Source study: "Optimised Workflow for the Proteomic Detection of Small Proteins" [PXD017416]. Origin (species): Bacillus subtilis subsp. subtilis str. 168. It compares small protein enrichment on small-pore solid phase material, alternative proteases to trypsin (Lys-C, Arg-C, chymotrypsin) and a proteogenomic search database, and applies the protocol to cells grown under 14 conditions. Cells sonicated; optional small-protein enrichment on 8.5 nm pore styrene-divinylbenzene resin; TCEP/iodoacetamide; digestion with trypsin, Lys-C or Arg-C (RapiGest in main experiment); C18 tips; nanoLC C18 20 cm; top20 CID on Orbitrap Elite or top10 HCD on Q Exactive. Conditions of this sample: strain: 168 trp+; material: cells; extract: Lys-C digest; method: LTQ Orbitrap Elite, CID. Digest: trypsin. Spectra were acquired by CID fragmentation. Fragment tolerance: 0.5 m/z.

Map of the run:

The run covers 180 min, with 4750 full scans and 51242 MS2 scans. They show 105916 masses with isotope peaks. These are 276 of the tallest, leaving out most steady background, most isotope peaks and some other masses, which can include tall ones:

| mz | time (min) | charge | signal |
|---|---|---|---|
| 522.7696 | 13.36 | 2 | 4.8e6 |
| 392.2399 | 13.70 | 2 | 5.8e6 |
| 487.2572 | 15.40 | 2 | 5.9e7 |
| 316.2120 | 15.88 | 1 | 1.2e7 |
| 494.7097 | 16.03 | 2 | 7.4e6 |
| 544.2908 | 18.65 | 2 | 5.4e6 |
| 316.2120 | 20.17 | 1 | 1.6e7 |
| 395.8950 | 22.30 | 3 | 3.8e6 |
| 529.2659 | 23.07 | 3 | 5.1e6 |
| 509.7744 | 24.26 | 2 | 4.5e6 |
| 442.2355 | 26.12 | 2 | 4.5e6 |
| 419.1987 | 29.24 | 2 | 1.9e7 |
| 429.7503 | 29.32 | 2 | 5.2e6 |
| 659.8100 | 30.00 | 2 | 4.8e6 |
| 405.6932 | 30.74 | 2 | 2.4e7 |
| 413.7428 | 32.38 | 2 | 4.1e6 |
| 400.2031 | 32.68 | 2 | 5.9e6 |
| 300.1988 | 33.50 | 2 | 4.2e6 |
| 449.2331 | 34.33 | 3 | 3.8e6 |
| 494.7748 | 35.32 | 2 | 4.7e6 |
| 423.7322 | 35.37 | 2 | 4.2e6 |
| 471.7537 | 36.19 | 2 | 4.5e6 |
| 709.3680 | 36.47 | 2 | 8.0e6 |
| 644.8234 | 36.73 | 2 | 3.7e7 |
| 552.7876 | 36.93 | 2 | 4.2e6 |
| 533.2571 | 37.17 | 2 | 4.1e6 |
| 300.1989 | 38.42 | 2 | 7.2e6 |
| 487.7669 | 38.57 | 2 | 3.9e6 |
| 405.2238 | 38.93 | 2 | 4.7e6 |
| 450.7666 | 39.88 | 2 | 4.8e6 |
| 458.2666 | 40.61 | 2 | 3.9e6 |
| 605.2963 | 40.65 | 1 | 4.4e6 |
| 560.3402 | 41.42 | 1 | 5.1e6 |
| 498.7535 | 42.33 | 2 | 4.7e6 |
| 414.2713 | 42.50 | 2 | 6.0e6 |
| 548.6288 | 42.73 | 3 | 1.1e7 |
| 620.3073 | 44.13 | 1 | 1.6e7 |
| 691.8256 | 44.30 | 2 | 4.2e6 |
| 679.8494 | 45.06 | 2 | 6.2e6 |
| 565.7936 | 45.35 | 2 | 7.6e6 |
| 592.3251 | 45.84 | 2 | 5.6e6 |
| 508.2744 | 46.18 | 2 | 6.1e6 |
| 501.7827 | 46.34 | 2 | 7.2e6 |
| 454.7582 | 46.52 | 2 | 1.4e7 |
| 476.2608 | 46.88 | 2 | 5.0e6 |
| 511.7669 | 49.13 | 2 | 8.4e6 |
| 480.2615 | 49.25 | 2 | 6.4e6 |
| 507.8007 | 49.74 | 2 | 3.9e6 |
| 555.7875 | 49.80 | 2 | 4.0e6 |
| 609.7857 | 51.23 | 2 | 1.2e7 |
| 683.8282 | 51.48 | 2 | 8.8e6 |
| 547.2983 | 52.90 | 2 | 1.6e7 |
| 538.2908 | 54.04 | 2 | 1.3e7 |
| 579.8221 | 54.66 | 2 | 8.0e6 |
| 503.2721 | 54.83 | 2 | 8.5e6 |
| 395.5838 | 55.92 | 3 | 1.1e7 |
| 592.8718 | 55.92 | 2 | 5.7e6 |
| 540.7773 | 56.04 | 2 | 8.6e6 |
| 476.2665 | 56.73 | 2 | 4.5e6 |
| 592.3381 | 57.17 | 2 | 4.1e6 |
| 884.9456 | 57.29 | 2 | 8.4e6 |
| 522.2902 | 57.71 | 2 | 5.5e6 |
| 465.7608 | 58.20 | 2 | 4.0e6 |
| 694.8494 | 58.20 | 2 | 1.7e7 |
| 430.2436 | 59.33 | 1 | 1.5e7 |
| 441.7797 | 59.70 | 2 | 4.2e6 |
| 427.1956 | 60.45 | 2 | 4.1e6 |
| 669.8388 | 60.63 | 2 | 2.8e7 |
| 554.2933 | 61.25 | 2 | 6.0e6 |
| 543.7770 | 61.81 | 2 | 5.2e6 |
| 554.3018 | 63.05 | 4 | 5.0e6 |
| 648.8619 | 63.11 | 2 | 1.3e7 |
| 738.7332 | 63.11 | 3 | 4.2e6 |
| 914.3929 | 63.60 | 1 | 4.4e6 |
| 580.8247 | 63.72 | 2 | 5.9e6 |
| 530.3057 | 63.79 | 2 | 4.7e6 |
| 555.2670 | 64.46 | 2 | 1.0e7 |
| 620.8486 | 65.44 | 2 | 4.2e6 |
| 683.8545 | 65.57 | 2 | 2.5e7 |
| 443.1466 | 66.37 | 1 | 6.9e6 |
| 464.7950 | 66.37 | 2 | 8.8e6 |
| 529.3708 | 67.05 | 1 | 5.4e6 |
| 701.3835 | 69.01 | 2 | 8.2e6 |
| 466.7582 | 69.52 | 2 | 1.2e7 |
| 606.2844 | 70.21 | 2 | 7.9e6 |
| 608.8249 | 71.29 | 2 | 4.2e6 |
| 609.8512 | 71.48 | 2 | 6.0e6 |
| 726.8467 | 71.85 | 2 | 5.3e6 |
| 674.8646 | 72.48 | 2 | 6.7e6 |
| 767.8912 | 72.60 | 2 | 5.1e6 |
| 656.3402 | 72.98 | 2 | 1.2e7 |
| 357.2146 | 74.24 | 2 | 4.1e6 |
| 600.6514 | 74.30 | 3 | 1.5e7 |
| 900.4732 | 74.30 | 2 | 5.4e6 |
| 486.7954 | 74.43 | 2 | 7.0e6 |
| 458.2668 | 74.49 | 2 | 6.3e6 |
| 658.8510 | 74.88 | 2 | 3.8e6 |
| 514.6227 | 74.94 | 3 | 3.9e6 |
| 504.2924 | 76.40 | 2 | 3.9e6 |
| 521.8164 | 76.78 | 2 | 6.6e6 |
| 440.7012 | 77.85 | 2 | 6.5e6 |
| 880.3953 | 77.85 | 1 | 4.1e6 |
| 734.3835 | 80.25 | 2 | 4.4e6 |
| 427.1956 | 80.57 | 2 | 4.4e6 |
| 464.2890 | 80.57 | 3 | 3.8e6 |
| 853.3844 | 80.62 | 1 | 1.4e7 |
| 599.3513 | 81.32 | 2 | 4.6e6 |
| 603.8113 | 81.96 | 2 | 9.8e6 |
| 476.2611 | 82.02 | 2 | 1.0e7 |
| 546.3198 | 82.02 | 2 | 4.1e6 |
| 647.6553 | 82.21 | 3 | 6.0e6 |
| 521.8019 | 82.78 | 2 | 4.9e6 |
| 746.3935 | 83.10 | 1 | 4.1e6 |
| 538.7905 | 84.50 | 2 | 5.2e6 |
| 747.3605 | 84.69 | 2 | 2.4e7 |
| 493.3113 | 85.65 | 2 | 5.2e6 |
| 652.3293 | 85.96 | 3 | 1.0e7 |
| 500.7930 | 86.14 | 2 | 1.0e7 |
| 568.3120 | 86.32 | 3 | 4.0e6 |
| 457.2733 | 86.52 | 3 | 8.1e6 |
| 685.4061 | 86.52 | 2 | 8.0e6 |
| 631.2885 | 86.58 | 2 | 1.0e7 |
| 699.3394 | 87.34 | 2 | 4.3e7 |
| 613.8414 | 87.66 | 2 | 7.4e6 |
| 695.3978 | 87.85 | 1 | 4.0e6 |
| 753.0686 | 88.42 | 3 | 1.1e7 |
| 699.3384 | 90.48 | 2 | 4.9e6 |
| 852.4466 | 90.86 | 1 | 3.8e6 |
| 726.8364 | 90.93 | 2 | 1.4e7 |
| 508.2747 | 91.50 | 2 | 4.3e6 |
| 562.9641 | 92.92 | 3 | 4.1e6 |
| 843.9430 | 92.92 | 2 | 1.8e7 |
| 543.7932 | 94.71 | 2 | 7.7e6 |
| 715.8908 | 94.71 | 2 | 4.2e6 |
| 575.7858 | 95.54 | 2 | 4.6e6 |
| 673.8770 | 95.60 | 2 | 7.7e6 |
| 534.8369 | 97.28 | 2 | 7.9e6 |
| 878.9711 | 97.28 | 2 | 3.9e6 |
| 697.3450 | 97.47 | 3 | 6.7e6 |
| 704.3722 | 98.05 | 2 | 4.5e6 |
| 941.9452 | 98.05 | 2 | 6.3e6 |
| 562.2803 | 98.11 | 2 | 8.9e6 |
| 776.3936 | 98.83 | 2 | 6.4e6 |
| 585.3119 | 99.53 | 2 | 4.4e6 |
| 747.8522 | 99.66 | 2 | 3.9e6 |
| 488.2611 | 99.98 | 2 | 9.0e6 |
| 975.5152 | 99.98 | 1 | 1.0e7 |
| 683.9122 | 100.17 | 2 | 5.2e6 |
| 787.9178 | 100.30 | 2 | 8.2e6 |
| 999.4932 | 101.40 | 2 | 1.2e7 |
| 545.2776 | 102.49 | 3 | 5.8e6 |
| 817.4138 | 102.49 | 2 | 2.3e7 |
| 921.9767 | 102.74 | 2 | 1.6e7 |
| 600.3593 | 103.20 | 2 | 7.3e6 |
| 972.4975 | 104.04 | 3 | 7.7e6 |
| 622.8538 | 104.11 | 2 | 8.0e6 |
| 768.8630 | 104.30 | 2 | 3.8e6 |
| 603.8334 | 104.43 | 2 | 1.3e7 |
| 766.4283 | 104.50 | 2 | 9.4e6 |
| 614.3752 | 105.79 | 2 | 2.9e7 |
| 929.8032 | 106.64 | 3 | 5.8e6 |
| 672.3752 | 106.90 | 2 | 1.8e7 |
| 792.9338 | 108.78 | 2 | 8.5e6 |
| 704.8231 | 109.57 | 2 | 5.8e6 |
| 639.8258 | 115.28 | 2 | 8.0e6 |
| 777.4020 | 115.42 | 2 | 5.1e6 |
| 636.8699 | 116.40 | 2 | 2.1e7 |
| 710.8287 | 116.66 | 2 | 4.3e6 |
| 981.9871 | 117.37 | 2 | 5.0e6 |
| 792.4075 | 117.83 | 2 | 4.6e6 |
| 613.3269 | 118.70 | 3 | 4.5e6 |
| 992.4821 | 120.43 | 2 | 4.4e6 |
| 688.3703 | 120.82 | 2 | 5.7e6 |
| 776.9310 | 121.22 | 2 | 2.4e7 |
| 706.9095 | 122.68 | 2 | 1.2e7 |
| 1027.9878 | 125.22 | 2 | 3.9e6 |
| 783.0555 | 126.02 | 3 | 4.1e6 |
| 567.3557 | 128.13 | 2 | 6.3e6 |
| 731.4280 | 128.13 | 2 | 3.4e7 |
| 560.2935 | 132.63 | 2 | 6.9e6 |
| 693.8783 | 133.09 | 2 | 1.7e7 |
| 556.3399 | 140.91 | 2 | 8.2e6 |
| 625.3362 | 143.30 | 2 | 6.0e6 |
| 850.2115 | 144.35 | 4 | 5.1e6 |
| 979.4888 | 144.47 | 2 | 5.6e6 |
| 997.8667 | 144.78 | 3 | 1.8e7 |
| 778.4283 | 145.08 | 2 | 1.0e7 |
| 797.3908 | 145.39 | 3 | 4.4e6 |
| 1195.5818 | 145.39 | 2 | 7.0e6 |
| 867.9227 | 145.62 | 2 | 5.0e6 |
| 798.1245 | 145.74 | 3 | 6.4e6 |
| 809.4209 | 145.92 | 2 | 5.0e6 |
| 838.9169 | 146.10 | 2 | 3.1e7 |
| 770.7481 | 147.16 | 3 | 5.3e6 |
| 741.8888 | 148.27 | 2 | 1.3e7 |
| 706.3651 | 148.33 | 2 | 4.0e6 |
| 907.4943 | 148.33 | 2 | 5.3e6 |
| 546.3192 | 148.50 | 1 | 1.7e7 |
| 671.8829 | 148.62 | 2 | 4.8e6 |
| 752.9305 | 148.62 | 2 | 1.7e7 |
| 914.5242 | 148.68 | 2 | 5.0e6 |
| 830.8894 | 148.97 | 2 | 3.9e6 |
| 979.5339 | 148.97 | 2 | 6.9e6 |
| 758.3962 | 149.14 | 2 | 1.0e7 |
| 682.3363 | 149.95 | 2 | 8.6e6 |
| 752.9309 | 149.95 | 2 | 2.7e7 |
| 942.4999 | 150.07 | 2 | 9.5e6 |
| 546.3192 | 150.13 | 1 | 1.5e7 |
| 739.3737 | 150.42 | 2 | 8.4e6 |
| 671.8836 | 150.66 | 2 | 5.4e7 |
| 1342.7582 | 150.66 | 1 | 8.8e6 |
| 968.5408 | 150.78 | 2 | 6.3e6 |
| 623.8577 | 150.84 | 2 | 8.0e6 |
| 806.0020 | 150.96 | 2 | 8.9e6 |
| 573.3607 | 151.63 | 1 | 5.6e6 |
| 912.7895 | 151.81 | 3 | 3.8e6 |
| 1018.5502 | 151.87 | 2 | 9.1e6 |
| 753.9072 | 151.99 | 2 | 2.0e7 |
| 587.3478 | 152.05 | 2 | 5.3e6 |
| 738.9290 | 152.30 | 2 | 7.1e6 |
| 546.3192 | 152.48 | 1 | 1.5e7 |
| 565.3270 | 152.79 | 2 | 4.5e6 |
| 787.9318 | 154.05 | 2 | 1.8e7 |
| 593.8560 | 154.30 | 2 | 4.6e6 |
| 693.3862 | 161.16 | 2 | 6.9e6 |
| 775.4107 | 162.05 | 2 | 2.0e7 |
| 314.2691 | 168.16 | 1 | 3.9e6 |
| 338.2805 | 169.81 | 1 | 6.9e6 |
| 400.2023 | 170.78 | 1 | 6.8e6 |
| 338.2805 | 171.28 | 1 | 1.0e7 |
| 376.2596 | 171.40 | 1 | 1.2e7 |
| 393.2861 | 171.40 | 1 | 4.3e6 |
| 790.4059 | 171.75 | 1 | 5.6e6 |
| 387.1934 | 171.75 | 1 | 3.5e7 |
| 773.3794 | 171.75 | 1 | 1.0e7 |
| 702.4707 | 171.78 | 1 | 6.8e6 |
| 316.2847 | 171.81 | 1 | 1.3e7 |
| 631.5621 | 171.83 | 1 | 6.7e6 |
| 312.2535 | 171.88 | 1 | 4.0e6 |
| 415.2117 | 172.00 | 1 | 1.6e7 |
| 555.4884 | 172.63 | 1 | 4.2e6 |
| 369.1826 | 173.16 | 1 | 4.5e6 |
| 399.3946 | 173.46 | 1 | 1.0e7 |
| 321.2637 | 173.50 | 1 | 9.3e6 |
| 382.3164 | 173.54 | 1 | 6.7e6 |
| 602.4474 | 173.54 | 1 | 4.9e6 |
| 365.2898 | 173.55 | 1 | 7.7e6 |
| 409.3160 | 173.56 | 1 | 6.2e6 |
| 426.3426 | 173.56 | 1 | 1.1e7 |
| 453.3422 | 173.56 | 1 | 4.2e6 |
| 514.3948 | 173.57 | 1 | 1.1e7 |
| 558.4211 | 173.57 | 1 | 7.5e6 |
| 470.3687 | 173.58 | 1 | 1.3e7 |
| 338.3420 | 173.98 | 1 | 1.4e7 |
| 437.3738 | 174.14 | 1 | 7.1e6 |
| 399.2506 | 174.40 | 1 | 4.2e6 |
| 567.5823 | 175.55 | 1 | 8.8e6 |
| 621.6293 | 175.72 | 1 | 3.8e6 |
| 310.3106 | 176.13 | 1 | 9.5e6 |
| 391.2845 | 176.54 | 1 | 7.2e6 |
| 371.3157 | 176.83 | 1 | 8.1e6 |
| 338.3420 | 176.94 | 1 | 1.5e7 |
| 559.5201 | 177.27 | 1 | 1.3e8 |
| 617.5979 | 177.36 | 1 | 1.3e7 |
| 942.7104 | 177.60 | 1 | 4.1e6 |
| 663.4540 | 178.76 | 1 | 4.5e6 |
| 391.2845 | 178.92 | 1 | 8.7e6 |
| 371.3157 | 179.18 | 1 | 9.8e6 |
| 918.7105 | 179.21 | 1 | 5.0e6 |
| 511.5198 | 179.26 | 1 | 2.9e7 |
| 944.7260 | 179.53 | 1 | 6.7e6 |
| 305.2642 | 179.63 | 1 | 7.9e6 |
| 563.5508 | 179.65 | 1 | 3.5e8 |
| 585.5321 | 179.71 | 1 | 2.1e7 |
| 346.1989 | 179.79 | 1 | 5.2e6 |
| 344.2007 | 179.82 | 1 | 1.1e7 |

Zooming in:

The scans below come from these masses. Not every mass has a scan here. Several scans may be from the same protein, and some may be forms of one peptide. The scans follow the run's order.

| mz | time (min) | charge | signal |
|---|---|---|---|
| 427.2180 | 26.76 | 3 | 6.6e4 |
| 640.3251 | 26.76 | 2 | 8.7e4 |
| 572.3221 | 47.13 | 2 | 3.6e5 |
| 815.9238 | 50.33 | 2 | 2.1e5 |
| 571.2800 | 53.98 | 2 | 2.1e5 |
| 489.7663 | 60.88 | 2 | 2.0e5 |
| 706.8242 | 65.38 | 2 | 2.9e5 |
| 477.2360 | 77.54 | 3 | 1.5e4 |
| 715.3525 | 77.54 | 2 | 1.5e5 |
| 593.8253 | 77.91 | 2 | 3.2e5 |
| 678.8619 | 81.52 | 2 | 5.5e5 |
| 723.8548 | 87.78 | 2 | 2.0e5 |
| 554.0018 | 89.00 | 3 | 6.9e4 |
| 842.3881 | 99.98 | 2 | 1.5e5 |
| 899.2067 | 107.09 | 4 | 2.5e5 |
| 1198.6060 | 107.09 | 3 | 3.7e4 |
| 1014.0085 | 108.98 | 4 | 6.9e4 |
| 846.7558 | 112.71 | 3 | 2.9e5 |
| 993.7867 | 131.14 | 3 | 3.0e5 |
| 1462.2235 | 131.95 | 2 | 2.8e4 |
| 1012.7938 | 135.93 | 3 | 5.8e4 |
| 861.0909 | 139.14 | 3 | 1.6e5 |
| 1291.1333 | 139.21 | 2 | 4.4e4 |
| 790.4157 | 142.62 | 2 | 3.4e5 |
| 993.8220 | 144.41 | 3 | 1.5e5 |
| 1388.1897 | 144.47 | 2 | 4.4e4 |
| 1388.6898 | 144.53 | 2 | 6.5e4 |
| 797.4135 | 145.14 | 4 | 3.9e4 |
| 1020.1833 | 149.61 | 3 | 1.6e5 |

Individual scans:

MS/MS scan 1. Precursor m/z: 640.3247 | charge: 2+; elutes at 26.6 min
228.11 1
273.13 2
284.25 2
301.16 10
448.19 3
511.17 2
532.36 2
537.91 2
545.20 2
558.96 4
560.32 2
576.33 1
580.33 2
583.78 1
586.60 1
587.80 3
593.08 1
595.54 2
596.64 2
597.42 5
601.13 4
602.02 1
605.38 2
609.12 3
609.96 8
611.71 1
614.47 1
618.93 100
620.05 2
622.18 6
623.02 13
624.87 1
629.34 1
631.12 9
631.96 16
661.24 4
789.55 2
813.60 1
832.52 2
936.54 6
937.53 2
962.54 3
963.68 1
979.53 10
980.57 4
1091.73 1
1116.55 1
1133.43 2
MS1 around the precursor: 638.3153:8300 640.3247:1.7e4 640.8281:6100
Explained peaks: 301.16 b2+, 448.19 b3+, 558.96 y9++, 631.12 prec-H2O++, 661.24 y6+, 832.52 y7+, 962.54 y8-NH3+, 963.68 y8-NH3+ 13C, 979.53 y8+, 980.57 y8+ 13C
Proposed sequence: YHFK[Carbamyl]TEQGVK (highly likely, 90%)

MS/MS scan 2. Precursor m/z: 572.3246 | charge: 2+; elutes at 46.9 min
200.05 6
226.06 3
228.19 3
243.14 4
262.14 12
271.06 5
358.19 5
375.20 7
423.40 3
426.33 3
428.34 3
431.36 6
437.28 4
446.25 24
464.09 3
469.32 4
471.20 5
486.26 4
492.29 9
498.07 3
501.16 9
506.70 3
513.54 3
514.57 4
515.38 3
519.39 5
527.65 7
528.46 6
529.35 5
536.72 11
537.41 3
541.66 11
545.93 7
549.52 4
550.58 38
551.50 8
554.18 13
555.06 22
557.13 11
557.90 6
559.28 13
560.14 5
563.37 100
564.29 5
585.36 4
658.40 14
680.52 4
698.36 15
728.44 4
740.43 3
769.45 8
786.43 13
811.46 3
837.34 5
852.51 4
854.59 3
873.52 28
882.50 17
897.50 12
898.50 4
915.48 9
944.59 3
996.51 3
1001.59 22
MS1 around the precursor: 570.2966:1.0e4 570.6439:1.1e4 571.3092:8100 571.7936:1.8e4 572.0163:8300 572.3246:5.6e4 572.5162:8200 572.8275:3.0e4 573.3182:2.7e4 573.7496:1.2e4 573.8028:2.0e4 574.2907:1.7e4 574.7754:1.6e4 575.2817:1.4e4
Explained peaks: 200.05 b3+, 243.14 a4+, 262.14 y2+, 271.06 b4+, 375.20 y3+, 437.28 y8++, 446.25 y4+, 486.26 b6+, 492.29 y10-H2O++, 501.16 y10++, 536.72 y11++, 559.28 y5+, 560.14 y5+ 13C, 563.37 prec-H2O++, 585.36 b7+, 658.40 y6+, 698.36 b8+, 769.45 b9+, 786.43 y7+, 873.52 y8+, 882.50 b10+, 944.59 y9+, 1001.59 y10+
Proposed sequence: AAGASQVIAIDK (almost certain, 99%)

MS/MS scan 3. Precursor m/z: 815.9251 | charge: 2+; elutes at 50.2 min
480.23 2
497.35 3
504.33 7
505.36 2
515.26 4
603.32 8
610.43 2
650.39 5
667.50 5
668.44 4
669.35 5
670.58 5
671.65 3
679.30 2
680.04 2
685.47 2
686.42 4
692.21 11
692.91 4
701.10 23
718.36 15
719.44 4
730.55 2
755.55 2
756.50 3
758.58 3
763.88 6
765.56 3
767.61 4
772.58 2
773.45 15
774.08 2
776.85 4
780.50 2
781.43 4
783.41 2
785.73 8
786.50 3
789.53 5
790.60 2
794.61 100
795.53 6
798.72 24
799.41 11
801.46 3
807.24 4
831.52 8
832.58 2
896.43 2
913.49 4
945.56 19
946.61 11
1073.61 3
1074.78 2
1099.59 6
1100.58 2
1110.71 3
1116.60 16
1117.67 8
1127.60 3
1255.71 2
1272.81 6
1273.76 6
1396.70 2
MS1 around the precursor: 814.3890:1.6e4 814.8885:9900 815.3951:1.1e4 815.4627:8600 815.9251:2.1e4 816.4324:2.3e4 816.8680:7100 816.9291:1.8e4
Explained peaks: 497.35 b5-H2O+, 504.33 y5+, 505.36 y5+ 13C, 515.26 b5+, 603.32 y6+, 669.35 b6-NH3+, 686.42 b6+, 692.21 y13-H2O++, 701.10 y13++, 718.36 y7+, 719.44 y7+ 13C, 783.41 b7-NH3+, 831.52 y8+, 832.58 y8+ 13C, 896.43 b8-NH3+, 913.49 b8+, 945.56 y9+, 946.61 y9+ 13C, 1116.60 y10+, 1117.67 y10+ 13C, 1127.60 b10+, 1255.71 y12-NH3+, 1272.81 y12+, 1273.76 y12+ 13C, 1396.70 b13-NH3+
Proposed sequence: TEQGVK[Carbamyl]NLDVNTAAK (highly likely, 90%)

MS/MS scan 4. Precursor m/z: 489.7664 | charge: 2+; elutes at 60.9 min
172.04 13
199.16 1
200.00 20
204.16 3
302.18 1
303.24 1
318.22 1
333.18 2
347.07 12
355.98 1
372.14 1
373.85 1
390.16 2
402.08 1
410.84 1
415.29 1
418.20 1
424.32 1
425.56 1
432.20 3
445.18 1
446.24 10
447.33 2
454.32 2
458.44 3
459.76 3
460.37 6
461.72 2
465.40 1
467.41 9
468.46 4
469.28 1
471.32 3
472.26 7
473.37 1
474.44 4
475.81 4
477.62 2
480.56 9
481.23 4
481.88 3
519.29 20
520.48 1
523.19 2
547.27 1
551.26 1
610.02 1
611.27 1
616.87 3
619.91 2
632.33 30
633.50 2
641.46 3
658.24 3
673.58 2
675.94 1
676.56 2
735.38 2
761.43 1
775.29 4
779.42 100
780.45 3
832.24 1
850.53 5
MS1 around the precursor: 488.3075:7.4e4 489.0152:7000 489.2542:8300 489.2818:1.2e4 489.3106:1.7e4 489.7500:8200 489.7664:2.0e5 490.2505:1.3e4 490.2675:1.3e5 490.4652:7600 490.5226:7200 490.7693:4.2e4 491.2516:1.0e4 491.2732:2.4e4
Explained peaks: 172.04 a2+, 200.00 b2+, 204.16 y2+, 347.07 b3+, 460.37 b4+, 480.56 prec-H2O++, 519.29 y5+, 520.48 y5+ 13C, 632.33 y6+, 633.50 y6+ 13C, 658.24 b6-H2O+, 775.29 b7+, 779.42 y7+, 780.45 y7+ 13C, 850.53 y8+
Proposed sequence: [Carbamidomethyl]-AAFLSEVGK (highly likely, 85%)

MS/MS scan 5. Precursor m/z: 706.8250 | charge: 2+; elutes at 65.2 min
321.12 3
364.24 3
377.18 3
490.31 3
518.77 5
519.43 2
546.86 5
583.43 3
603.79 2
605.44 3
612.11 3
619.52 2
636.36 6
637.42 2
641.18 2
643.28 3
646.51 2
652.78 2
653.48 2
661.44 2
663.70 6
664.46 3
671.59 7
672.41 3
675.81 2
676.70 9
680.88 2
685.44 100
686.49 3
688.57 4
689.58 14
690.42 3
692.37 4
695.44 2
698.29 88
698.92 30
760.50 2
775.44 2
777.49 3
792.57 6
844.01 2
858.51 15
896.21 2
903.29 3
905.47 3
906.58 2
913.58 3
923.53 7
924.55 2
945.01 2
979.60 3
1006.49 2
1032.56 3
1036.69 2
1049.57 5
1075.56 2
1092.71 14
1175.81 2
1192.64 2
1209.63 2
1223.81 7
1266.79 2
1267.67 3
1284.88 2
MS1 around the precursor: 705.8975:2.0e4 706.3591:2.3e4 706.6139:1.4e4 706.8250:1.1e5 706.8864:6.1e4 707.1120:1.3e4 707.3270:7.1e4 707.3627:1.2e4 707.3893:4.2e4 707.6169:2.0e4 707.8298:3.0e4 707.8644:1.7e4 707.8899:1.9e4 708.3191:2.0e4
Explained peaks: 364.24 y3+, 377.18 b3+, 490.31 b4+, 583.43 y10++, 636.36 y6+, 637.42 y6+ 13C, 698.29 prec-H2O++, 760.50 b6-NH3+, 777.49 b6+, 792.57 y7+, 905.47 y8-H2O+, 906.58 y8-H2O+ 13C, 923.53 y8+, 924.55 y8+ 13C, 1032.56 b9-NH3+, 1036.69 y9+, 1049.57 b9+, 1209.63 b10+
Proposed sequence: [Carbamyl]-GFELMRSGQC[Carbamidomethyl]GK (highly likely, 85%)

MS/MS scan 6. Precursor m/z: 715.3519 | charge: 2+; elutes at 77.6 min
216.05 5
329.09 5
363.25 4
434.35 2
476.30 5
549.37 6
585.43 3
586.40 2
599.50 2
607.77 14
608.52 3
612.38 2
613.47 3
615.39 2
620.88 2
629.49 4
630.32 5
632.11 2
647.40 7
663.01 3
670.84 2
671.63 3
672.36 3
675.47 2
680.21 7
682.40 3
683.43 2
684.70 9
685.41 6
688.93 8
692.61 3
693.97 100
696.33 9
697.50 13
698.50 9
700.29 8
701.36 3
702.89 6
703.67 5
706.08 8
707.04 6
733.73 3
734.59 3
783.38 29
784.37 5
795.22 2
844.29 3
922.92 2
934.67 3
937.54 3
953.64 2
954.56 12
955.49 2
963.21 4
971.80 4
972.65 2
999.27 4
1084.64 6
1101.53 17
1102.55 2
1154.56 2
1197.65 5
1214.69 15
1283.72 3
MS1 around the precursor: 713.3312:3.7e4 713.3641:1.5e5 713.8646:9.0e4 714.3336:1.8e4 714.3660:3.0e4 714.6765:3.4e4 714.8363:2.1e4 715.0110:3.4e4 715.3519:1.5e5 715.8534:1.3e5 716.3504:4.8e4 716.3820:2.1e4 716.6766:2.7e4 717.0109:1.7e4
Explained peaks: 216.05 b2+, 329.09 b3+, 363.25 y3+, 434.35 y4+, 476.30 b4+, 549.37 y5+, 607.77 y10++, 629.49 b5-H2O+, 630.32 b5-NH3+, 647.40 b5+, 696.33 y6+, 783.38 y7+, 784.37 y7+ 13C, 937.54 y8-NH3+, 954.56 y8+, 955.49 y8+ 13C, 1101.53 y9+, 1102.55 y9+ 13C, 1154.56 b10+, 1197.65 y10-NH3+, 1214.69 y10+, 1283.72 b11+
Proposed sequence: SQLFK[Carbamyl]SFDASEK (highly likely, 90%)

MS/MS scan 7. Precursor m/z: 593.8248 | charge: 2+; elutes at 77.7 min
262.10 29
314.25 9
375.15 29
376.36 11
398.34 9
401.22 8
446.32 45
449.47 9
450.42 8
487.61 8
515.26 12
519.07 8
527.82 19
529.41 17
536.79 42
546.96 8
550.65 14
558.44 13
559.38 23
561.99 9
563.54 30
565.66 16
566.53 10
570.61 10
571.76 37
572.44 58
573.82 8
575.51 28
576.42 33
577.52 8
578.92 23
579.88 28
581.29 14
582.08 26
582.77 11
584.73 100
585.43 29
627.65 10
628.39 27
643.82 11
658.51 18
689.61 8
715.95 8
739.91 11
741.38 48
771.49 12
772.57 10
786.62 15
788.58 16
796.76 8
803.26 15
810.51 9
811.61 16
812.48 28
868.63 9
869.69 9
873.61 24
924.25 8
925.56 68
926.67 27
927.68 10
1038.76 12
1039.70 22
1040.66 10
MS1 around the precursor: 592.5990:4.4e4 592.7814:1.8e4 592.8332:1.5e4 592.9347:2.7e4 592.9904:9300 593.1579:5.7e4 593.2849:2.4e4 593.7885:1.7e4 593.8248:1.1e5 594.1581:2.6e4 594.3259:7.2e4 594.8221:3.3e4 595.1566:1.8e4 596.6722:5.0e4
Compared with scan 2, the neutral mass is about 43.00 Da heavier. Shared peaks include scan 2's y2+, y3+, y4+, y5+, y6+, y7+, y8+ and y11++. Moved by the same mass: that scan's b4+ to 314.25, b6+ to 529.41, b7+ to 628.39, b8+ to 741.38, b9+ to 812.48.
Explained peaks: 262.10 y2+, 314.25 b4+, 375.15 y3+, 401.22 b5+, 446.32 y4+, 529.41 b6+, 536.79 y11++, 559.38 y5+, 584.73 prec-H2O++, 628.39 b7+, 658.51 y6+, 741.38 b8+, 786.62 y7+, 812.48 b9+, 873.61 y8+, 925.56 b10+, 926.67 b10+ 13C
Proposed sequence: [Carbamyl]-AAGASQVIAIDK (highly likely, 90%)

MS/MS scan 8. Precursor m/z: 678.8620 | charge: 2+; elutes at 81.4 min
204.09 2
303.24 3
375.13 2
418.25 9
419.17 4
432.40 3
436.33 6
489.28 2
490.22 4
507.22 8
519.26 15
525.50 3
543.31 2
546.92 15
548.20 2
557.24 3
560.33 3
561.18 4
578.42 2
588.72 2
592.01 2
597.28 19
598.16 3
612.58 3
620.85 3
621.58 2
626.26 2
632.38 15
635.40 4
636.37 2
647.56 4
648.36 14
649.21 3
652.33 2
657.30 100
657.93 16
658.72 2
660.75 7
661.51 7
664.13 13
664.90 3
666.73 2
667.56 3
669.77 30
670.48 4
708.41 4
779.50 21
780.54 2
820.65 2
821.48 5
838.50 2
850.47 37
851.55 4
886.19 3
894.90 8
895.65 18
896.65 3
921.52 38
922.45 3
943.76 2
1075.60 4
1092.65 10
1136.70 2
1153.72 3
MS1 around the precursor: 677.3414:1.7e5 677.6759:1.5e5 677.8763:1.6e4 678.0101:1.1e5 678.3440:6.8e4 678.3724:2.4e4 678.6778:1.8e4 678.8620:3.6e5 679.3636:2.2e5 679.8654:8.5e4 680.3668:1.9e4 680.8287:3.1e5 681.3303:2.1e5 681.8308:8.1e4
Against scan 4, the neutral mass is about 378.19 Da heavier. Recurring here: that scan's y2+, y5+, y6+, y7+ and y8+. Shifted by that mass: that scan's b4+ to 838.50 (b7+ here), b7+ to 1153.72 (b10+ here).
Explained peaks: 204.09 y2+, 303.24 y3+, 418.25 b3-H2O+, 432.40 y4+, 436.33 b3+, 489.28 b4-H2O+, 490.22 b4-NH3+, 507.22 b4+, 519.26 y5+, 546.92 y10++, 560.33 b5-H2O+, 561.18 b5-NH3+, 632.38 y6+, 669.77 prec-H2O++, 708.41 b6-NH3+, 779.50 y7+, 780.54 y7+ 13C, 821.48 b7-NH3+, 838.50 b7+, 850.47 y8+, 851.55 y8+ 13C, 921.52 y9+, 922.45 y9+ 13C, 1075.60 y10-NH3+, 1092.65 y10+, 1153.72 b10+
Proposed sequence: YTK[Carbamyl]AAFLSEVGK (highly likely, 90%)

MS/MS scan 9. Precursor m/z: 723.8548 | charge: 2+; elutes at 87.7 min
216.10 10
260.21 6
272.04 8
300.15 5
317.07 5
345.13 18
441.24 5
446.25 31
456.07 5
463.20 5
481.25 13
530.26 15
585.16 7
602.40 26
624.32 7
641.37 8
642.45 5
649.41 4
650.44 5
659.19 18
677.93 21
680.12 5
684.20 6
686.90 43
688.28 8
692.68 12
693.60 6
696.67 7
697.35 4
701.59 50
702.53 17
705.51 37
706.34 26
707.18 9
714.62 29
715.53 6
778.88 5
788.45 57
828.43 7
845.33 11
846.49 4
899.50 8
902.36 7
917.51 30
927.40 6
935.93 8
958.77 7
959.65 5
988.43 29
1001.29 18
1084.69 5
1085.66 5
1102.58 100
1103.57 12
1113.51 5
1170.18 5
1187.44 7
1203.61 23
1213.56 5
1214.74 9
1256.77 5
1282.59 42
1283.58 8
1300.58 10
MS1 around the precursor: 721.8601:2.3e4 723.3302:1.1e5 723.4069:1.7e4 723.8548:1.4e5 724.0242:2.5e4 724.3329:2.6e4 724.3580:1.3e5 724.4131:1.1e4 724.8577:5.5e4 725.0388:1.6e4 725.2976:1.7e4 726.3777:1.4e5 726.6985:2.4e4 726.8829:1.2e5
Explained peaks: 216.10 a1+, 260.21 y2+, 317.07 a2+, 345.13 b2+, 441.24 b3-H2O+, 446.25 y3+, 530.26 b4+, 602.40 y5+, 641.37 b5-H2O+, 659.19 b5+, 688.28 a6+, 714.62 prec-H2O++, 788.45 y7+, 828.43 b7-NH3+, 845.33 b7+, 846.49 b7+ 13C, 899.50 y8-H2O+, 902.36 b8+, 917.51 y8+, 988.43 y9+, 1001.29 b9+, 1102.58 y10+, 1103.57 y10+ 13C, 1187.44 b10+, 1203.61 y11+, 1282.59 b11-H2O+, 1300.58 b11+
Proposed sequence: [Carbamidomethyl]-WTNAEGEGVWIK (highly likely, 85%)

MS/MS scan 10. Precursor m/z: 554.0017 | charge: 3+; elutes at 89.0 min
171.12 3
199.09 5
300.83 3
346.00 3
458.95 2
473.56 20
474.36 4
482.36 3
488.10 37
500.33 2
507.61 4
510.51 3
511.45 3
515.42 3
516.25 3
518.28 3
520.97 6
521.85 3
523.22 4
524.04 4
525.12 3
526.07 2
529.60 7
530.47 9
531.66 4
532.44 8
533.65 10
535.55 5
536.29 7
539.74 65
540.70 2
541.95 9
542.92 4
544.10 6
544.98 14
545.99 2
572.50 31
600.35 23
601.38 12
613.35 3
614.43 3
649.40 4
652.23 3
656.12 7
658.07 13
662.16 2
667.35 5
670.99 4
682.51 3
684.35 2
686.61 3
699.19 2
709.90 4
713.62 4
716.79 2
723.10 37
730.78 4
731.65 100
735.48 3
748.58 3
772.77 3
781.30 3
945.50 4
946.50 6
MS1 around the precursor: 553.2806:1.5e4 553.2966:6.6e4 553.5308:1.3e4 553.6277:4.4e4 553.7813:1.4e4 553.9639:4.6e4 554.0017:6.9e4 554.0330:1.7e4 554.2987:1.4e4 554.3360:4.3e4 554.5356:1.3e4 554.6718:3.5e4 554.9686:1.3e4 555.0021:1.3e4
Explained peaks: 171.12 a2+, 199.09 b2+, 488.10 y13+++, 572.50 y11++, 600.35 b11++, 613.35 y6-H2O+, 658.07 y12++, 731.65 y13++
Proposed sequence: VVFK[Carbamyl]GLTIQGITGRK (highly likely, 90%)

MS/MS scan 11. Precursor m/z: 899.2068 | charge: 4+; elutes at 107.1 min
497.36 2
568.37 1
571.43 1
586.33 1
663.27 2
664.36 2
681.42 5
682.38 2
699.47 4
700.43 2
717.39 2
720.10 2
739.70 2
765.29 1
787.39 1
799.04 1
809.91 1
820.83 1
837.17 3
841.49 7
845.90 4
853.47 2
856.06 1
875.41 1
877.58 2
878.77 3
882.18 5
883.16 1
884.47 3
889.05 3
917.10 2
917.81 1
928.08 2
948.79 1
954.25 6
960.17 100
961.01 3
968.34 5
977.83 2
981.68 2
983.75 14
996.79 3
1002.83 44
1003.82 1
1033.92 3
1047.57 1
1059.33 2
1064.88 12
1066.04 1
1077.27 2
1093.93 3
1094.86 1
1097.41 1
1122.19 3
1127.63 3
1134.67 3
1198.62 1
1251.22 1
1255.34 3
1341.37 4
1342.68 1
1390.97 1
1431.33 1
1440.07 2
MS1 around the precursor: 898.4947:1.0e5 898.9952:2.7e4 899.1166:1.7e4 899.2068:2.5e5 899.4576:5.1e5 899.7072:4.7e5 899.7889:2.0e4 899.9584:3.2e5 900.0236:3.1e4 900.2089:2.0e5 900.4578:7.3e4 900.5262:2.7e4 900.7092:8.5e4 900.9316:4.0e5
Explained peaks: 699.47 b7-H2O+, 700.43 b7-H2O+ 13C, 717.39 b7+, 853.47 y7+, 882.18 y16++, 960.17 y27+++, 968.34 y18++, 983.75 y28+++, 1002.83 y29+++, 1064.88 y30+++, 1255.34 y23++, 1341.37 y25++
Proposed sequence: LTTSWGAPVGDNQNSMTAGSRGPTLIQDVHLLEK (almost certain, 99%)

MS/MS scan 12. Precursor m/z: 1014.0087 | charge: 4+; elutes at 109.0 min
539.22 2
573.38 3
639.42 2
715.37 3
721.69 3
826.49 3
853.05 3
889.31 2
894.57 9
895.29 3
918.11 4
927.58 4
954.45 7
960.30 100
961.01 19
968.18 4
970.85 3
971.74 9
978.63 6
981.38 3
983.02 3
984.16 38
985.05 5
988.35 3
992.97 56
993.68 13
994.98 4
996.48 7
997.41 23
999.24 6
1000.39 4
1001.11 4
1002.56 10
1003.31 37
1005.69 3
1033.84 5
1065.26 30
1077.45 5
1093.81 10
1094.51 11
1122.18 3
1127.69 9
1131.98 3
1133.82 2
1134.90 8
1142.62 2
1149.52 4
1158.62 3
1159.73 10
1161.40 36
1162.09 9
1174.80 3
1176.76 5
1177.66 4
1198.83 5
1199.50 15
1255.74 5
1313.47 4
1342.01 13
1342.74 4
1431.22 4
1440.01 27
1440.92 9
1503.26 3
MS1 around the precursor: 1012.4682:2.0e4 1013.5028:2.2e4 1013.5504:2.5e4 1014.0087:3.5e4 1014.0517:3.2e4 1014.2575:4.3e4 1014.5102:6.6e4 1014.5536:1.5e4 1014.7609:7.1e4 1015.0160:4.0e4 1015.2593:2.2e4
Against scan 11, the neutral mass is about 459.21 Da heavier. Shared peaks include that scan's y27+++ and y29+++. Shifted by that mass: scan 11's b7+ to 1176.76 (b11+ here).
Explained peaks: 573.38 b5+, 639.42 y5+, 715.37 b14++, 960.30 y27+++, 1002.56 y29+++, 1033.84 y19++, 1093.81 y31+++, 1094.51 y9+, 1127.69 y32+++, 1158.62 b11-H2O+, 1161.40 y33+++, 1174.80 b23++, 1176.76 b11+, 1177.66 b11+ 13C, 1503.26 y29++
Proposed sequence: [Carbamyl]-SSNKLTTSWGAPVGDNQNSMTAGSRGPTLIQDVHLLEK (more likely than not, 65%); alternatively SSNK[Carbamyl]LTTSWGAPVGDNQNSMTAGSRGPTLIQDVHLLEK (less likely, 10%)

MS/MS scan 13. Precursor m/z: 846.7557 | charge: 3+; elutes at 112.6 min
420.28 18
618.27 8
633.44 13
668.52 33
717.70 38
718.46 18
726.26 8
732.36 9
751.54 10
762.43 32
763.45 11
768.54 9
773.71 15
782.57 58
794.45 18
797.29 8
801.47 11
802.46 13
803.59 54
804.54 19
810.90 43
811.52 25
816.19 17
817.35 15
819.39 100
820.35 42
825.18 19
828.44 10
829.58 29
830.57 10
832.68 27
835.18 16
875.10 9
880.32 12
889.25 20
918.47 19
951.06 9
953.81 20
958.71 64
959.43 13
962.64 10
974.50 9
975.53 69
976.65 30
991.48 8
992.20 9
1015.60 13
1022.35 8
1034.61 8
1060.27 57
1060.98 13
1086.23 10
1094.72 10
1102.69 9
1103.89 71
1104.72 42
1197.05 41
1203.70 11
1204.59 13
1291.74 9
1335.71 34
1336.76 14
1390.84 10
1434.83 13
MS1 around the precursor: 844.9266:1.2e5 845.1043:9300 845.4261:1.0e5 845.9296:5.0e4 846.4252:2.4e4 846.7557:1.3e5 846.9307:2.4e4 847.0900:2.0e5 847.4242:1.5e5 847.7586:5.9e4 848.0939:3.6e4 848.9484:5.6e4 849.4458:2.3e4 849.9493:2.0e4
Explained peaks: 420.28 y4+, 633.44 y6+, 668.52 b12++, 717.70 b13++, 726.26 y21+++, 762.43 y7+, 763.45 y7+ 13C, 782.57 b14++, 801.47 y8-H2O+, 802.46 b7+ or y8-NH3+, 810.90 b15++, 819.39 y8+, 820.35 y8+ 13C, 889.25 b17++, 918.47 y9+, 953.81 b18++, 975.53 y10+, 976.65 y10+ 13C, 1060.27 b20++, 1094.72 b21-H2O++, 1103.89 b21++, 1197.05 b23++, 1203.70 y12+, 1204.59 b11-H2O+, 1335.71 b12+, 1336.76 b12+ 13C, 1434.83 b13+
Proposed sequence: TPYVFGHEFSGIVEGVGENVSSVK (almost certain, 99%)

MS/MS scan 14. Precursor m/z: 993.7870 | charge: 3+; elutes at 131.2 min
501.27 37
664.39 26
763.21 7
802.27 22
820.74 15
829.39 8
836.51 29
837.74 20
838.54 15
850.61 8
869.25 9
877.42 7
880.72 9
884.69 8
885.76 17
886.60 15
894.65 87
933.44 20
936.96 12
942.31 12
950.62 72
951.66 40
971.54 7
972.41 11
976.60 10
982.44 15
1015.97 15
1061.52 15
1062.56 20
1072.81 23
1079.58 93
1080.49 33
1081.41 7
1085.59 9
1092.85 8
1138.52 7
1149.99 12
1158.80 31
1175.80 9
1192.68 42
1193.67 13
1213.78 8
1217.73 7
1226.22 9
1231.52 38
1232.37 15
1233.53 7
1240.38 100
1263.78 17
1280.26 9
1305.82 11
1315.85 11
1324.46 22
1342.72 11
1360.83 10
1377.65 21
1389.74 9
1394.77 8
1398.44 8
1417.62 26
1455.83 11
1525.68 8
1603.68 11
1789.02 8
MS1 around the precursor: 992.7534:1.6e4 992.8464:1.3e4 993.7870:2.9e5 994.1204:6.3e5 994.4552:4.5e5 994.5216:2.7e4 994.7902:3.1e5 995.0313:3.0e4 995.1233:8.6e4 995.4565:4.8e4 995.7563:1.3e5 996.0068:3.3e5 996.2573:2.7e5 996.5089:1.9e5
Explained peaks: 501.27 y4+, 664.39 y5+, 763.21 y13++, 802.27 b14++, 836.51 y7+, 885.76 b16-H2O++, 894.65 b16++, 950.62 y8+, 951.66 y8+ 13C, 1061.52 y9-H2O+, 1062.56 y9-NH3+, 1072.81 b19++, 1079.58 y9+, 1080.49 y9+ 13C, 1158.80 b21++, 1192.68 y10+, 1193.67 y10+ 13C, 1231.52 b22-H2O++ or b22-NH3++, 1240.38 b22++, 1263.78 y11+, 1324.46 b24++, 1342.72 b12+, 1360.83 y23-H2O++ or y12-NH3+, 1377.65 y12+, 1398.44 y24++, 1417.62 b25++, 1455.83 b13+
Proposed sequence: IAGENPDYHTEDLFNAIENGDYPAWK (almost certain, 99%)

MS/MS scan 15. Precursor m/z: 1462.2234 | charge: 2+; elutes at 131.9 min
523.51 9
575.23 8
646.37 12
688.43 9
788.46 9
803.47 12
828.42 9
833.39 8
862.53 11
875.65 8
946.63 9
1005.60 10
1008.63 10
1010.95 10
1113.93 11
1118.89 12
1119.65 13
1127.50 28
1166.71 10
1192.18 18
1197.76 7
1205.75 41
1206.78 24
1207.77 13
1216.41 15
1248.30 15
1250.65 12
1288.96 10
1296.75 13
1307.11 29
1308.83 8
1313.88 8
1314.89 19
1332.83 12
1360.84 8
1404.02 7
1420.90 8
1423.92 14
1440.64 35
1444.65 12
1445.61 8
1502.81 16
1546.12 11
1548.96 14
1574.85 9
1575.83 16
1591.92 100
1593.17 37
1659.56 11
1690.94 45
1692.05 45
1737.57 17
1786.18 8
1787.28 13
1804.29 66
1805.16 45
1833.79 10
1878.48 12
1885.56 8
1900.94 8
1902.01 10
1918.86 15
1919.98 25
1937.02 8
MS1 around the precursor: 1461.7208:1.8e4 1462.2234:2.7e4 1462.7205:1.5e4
Explained peaks: 523.51 b4-H2O+, 862.53 y7+, 1119.65 b9+, 1127.50 y20++, 1205.75 y10+, 1206.78 y10+ 13C, 1296.75 b22++, 1307.11 y23++ or y11+, 1360.84 a12+, 1404.02 y12-NH3+, 1420.90 y12+, 1502.81 b13+, 1574.85 y14-NH3+, 1591.92 y14+, 1690.94 y15+, 1692.05 y15+ 13C, 1786.18 y16-H2O+, 1804.29 y16+, 1805.16 y16+ 13C, 1900.94 y17-H2O+, 1902.01 y17-H2O+ 13C
Proposed sequence: FYTEEGNYDIVGNNTPVFFIRDAIK via the M+1 peak (more likely than not, 80%)

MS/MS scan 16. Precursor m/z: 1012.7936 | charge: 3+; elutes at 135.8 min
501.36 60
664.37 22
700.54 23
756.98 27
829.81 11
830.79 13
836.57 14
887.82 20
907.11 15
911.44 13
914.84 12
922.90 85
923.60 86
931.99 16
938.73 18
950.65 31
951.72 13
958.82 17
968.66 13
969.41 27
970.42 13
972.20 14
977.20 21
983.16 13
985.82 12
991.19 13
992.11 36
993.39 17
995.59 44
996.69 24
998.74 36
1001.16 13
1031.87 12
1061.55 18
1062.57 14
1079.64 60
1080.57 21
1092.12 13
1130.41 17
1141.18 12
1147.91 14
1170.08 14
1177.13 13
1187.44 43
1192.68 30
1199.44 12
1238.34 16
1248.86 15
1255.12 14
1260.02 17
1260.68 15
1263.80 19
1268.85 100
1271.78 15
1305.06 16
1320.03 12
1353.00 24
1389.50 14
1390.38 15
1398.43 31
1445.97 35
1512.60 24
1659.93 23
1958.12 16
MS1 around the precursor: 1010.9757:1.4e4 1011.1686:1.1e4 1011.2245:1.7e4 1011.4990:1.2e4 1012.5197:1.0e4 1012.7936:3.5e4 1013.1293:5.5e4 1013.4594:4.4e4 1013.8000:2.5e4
Compared with scan 14, this peptide measures about 57.02 Da heavier. Shared peaks include that scan's y4+, y5+, y7+, y8+, y9+, y10+, y11+ and y24++. Shifted by that mass, divided by the ion's charge: that scan's b13+ to 1512.60, b14++ to 830.79, b16++ to 922.90, b21++ to 1187.44, b22++ to 1268.85.
Explained peaks: 501.36 y4+, 664.37 y5+, 700.54 b12++, 756.98 b13++, 830.79 b14++, 836.57 y7+, 887.82 b15++, 922.90 b16++, 950.65 y8+, 951.72 y8+ 13C, 983.16 y17-H2O++, 992.11 y17++, 1061.55 y9-H2O+, 1062.57 y9-H2O+ 13C, 1079.64 y9+, 1080.57 y9+ 13C, 1092.12 b19-H2O++, 1187.44 b21++, 1192.68 y10+, 1263.80 y11+, 1268.85 b22++, 1305.06 y22++, 1353.00 b24++, 1398.43 y24++, 1445.97 b25++, 1512.60 b13+, 1659.93 b14+, 1958.12 b17+
Proposed sequence: [Carbamidomethyl]-IAGENPDYHTEDLFNAIENGDYPAWK (about even, 60%)

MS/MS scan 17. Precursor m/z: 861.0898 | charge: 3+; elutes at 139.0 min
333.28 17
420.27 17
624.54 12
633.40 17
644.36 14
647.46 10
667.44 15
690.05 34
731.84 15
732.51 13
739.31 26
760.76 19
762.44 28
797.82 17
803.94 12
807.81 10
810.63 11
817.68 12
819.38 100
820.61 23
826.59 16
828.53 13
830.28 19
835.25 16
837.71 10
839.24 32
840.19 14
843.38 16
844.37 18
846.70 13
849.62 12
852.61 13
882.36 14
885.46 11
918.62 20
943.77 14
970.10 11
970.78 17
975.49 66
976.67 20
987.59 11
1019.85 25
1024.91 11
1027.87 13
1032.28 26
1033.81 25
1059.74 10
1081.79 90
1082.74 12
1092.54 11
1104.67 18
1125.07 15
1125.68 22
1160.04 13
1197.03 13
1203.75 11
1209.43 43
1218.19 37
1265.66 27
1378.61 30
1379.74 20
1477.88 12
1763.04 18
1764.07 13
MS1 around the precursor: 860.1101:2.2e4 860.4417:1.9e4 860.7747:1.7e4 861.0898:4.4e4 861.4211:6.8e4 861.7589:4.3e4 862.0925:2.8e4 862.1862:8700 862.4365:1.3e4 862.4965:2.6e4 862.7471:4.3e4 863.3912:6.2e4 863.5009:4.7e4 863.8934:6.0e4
Explained peaks: none
Proposed sequence: unidentified

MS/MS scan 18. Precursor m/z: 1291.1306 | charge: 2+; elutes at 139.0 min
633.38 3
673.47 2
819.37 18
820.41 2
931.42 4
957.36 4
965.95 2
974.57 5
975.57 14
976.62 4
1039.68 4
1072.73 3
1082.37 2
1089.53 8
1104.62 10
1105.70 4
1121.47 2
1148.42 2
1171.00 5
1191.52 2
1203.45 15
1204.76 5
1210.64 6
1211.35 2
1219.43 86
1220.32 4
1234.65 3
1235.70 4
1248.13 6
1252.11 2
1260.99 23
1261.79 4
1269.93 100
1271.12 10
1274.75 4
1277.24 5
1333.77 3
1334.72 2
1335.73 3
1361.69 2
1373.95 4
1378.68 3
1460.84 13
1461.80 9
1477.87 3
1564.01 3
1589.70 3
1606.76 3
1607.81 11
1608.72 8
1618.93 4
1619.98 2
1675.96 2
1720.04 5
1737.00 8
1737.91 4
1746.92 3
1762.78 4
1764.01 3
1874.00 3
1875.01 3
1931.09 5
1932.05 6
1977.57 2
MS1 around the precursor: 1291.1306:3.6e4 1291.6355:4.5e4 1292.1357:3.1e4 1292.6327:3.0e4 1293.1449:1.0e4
Relative to scan 13, the neutral mass is about 43.00 Da heavier. Shared peaks include scan 13's y8+, y10+ and y12+. Moved by the same mass: that scan's b12+ to 1378.68, b13+ to 1477.87.
Explained peaks: 819.37 y8+, 820.41 y8+ 13C, 974.57 b8+, 975.57 y10+, 976.62 y10+ 13C, 1039.68 y20++, 1104.62 y11+, 1105.70 y11+ 13C, 1121.47 b9+, 1203.45 y12+, 1219.43 y23++, 1373.95 y14+, 1378.68 b12+, 1460.84 y15+, 1461.80 y15+ 13C, 1477.87 b13+, 1606.76 b14+, 1607.81 y16+, 1608.72 y16+ 13C, 1720.04 y17-NH3+, 1737.00 y17+, 1737.91 y17+ 13C, 1762.78 b16+, 1874.00 y18+, 1875.01 y18+ 13C
Proposed sequence: [Carbamyl]-TPYVFGHEFSGIVEGVGENVSSVK (highly likely, 85%)

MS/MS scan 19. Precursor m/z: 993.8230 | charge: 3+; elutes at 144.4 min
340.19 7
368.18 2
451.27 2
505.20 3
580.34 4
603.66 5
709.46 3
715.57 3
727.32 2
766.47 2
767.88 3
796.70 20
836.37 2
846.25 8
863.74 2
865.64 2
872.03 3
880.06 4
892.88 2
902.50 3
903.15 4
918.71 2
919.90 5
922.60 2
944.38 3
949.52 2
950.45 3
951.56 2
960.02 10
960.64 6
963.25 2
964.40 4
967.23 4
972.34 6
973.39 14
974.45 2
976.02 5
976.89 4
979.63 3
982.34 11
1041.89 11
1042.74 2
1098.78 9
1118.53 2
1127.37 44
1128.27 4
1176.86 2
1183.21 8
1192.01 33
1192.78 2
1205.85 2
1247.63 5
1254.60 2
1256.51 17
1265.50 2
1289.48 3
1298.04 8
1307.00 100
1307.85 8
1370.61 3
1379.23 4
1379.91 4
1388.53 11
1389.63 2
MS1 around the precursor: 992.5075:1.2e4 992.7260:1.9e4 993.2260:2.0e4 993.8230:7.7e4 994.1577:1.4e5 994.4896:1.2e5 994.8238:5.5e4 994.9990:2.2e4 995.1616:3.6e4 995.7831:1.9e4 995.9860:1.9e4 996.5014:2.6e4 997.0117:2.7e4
Explained peaks: 340.19 a2+, 368.18 b2+, 451.27 b3-H2O+, 715.57 y6+, 727.32 b5+, 767.88 y13++, 796.70 y14++, 846.25 y15++, 902.50 y16++, 960.02 y17++, 1041.89 y18++, 1098.78 y19++, 1127.37 y20++, 1192.01 y21++, 1205.85 y10+, 1256.51 y22++, 1289.48 b10+, 1298.04 y23-H2O++ or y23-NH3++, 1307.00 y23++ or y11+, 1370.61 b11-H2O+, 1388.53 b11+ or y24++
Proposed sequence: [Carbamidomethyl]-FYTEEGNYDIVGNNTPVFFIRDAIK (more likely than not, 70%)

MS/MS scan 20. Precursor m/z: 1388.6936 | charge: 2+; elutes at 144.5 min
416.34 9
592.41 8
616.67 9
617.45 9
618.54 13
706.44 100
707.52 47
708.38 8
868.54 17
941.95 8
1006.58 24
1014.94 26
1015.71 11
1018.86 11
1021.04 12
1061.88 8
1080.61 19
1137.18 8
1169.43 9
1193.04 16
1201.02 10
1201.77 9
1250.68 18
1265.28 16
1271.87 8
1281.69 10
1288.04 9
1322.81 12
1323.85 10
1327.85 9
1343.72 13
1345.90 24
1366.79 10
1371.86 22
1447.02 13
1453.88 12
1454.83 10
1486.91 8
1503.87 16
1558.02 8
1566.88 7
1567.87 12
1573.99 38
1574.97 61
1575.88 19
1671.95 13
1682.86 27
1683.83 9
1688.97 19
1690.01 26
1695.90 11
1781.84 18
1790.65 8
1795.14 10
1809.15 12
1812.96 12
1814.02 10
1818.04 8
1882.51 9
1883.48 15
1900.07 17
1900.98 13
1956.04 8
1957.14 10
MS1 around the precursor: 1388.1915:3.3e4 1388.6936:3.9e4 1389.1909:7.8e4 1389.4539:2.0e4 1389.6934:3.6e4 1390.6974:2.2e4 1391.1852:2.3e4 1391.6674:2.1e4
Explained peaks: 592.41 y5-NH3+, 617.45 b5+, 706.44 y6+, 707.52 y6+ 13C, 941.95 b8-NH3+, 1080.61 y18++, 1137.18 y19++, 1250.68 y21++, 1265.28 b21++, 1371.86 b12-NH3+ or y11-NH3+, 1486.91 y12-NH3+, 1503.87 y12+, 1558.02 y13-NH3+, 1574.97 y13+, 1575.88 y13+ 13C, 1671.95 y14-H2O+, 1690.01 y14+, 1809.15 b15+, 1956.04 b16+, 1957.14 b16+ 13C
Proposed sequence: LYVQIMPLEDAN[Deamidated]TYRFDPFDVTK (more likely than not, 80%)

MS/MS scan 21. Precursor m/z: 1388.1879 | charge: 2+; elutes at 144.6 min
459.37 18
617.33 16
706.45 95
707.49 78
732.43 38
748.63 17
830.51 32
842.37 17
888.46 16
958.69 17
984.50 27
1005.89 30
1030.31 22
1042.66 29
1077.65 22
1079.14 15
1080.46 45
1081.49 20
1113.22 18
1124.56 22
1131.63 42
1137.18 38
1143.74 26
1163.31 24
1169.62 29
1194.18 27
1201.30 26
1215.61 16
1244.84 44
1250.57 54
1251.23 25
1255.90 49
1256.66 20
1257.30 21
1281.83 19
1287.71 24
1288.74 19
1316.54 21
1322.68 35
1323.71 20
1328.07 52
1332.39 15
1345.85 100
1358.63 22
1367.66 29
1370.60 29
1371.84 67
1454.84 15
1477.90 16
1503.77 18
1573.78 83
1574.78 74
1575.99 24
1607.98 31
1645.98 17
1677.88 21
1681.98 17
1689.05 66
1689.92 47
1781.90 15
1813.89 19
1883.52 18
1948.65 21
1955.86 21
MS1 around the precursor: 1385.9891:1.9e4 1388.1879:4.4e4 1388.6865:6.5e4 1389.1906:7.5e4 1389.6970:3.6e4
Explained peaks: 617.33 b5+, 706.45 y6+, 748.63 b6+, 958.69 b8+, 1080.46 y18++, 1124.56 y9+, 1250.57 y21++, 1287.71 y10+, 1288.74 y10+ 13C, 1370.60 b12-NH3+ or y11-H2O+, 1573.78 y13+, 1574.78 y13+ 13C, 1689.05 y14+, 1689.92 y14+ 13C
Proposed sequence: LYVQIMPLEDANTYRFDPFDVTK (highly likely, 90%)

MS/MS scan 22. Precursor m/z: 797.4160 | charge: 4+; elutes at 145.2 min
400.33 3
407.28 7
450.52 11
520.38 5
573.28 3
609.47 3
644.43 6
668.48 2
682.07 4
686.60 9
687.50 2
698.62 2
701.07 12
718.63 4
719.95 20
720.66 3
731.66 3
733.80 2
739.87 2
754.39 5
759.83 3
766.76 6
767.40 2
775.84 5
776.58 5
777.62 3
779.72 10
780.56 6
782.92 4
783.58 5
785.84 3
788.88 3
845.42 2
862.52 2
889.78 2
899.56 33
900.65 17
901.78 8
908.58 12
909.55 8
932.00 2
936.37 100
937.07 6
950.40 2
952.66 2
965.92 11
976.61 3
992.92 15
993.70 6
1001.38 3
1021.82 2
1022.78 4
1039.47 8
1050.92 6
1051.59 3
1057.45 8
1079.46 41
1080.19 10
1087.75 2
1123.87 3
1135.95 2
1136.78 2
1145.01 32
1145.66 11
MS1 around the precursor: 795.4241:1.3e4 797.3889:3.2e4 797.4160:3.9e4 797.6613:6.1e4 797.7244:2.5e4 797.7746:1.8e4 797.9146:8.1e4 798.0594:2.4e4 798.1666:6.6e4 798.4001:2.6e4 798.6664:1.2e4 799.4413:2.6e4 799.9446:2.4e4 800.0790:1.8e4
Explained peaks: none
Proposed sequence: unknown

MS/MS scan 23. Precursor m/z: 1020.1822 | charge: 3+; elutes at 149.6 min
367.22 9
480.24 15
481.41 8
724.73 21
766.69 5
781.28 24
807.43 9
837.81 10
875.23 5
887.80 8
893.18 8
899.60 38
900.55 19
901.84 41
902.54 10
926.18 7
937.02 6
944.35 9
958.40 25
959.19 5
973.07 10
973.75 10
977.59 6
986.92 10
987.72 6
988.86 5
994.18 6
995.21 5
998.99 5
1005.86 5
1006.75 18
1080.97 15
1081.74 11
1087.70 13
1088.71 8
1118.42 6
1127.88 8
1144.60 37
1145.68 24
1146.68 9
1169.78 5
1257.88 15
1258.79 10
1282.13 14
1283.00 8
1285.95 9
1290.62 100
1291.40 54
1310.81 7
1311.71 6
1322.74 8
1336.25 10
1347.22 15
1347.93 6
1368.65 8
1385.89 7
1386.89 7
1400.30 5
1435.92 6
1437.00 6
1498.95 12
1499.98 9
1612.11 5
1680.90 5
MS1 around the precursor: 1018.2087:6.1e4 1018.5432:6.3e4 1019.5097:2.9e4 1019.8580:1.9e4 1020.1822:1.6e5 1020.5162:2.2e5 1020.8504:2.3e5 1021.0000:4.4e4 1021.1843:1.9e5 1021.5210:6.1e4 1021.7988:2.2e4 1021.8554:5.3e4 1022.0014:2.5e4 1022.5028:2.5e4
Explained peaks: 367.22 b3+, 480.24 b4+, 724.73 b12++, 781.28 b13++, 807.43 b7+, 837.81 b14++, 875.23 y16++, 899.60 y8+, 900.55 y8+ 13C, 901.84 b15++, 958.40 b16++, 973.07 y26+++, 977.59 b17-H2O++, 986.92 b17++, 1080.97 b19++, 1087.70 y10+, 1088.71 y10+ 13C, 1144.60 y11+, 1145.68 y11+ 13C, 1257.88 y12+, 1258.79 y12+ 13C, 1285.95 b23++, 1290.62 y23++, 1310.81 b11+, 1311.71 b11+ 13C, 1385.89 y13+, 1386.89 y13+ 13C, 1498.95 y14+, 1499.98 y14+ 13C, 1612.11 y15+
Proposed sequence: [Carbamyl]-VSHLPDDQFLDHIIQLGGMPAELVENK (more likely than not, 70%)

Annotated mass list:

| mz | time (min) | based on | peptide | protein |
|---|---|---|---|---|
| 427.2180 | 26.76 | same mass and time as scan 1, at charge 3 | YHFK[Carbamyl]TEQGVK | katA |
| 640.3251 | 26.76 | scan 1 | YHFK[Carbamyl]TEQGVK | katA |
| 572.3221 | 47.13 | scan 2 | AAGASQVIAIDK | tdh |
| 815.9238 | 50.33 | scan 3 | TEQGVK[Carbamyl]NLDVNTAAK | katA |
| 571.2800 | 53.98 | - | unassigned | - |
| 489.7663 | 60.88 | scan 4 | [Carbamidomethyl]-AAFLSEVGK | katA |
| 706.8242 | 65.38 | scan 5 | [Carbamyl]-GFELMRSGQC[Carbamidomethyl]GK | tdh |
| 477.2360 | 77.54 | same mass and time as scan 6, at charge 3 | SQLFK[Carbamyl]SFDASEK | srfAD |
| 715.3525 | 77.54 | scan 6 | SQLFK[Carbamyl]SFDASEK | srfAD |
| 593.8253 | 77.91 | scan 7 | [Carbamyl]-AAGASQVIAIDK | tdh |
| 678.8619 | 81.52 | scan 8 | YTK[Carbamyl]AAFLSEVGK | katA |
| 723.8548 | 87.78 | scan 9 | [Carbamidomethyl]-WTNAEGEGVWIK | katA |
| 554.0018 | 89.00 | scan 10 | VVFK[Carbamyl]GLTIQGITGRK | tdh |
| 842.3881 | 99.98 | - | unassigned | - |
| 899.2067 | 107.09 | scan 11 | LTTSWGAPVGDNQNSMTAGSRGPTLIQDVHLLEK | katA |
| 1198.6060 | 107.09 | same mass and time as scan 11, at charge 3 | LTTSWGAPVGDNQNSMTAGSRGPTLIQDVHLLEK | katA |
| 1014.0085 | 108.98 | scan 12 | [Carbamyl]-SSNKLTTSWGAPVGDNQNSMTAGSRGPTLIQDVHLLEK (uncertain) | katA, if the peptide is right |
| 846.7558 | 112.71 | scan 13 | TPYVFGHEFSGIVEGVGENVSSVK | tdh |
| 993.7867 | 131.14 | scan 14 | IAGENPDYHTEDLFNAIENGDYPAWK | katA |
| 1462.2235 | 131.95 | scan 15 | FYTEEGNYDIVGNNTPVFFIRDAIK via the M+1 peak (uncertain) | katA, if the peptide is right |
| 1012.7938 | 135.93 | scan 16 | [Carbamidomethyl]-IAGENPDYHTEDLFNAIENGDYPAWK (uncertain) | katA, if the peptide is right |
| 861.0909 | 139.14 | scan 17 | unassigned | - |
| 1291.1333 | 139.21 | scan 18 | [Carbamyl]-TPYVFGHEFSGIVEGVGENVSSVK | tdh |
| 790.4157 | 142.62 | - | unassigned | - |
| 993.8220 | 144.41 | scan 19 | [Carbamidomethyl]-FYTEEGNYDIVGNNTPVFFIRDAIK (uncertain) | katA, if the peptide is right |
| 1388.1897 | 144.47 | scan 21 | LYVQIMPLEDANTYRFDPFDVTK | katA |
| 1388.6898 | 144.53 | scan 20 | LYVQIMPLEDAN[Deamidated]TYRFDPFDVTK (uncertain) | katA, if the peptide is right |
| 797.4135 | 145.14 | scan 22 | unassigned | - |
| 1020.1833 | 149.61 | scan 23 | [Carbamyl]-VSHLPDDQFLDHIIQLGGMPAELVENK (uncertain) | srfAD, if the peptide is right |

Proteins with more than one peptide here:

- Scans 1, 3, 4, 8, 9, 11, 14 and 21: 8 peptides of Vegetative catalase (katA, P26901). These scans cover residues 6-39, 73-84 and 201-280 of its 483 residues. Scans 12, 15, 16, 19 and 20 may belong here too.
- Scans 2, 5, 7, 10, 13 and 18: 4 peptides of L-threonine 3-dehydrogenase (tdh, O31776). These scans cover residues 62-85, 190-201, 282-296 and 331-342 of its 347 residues.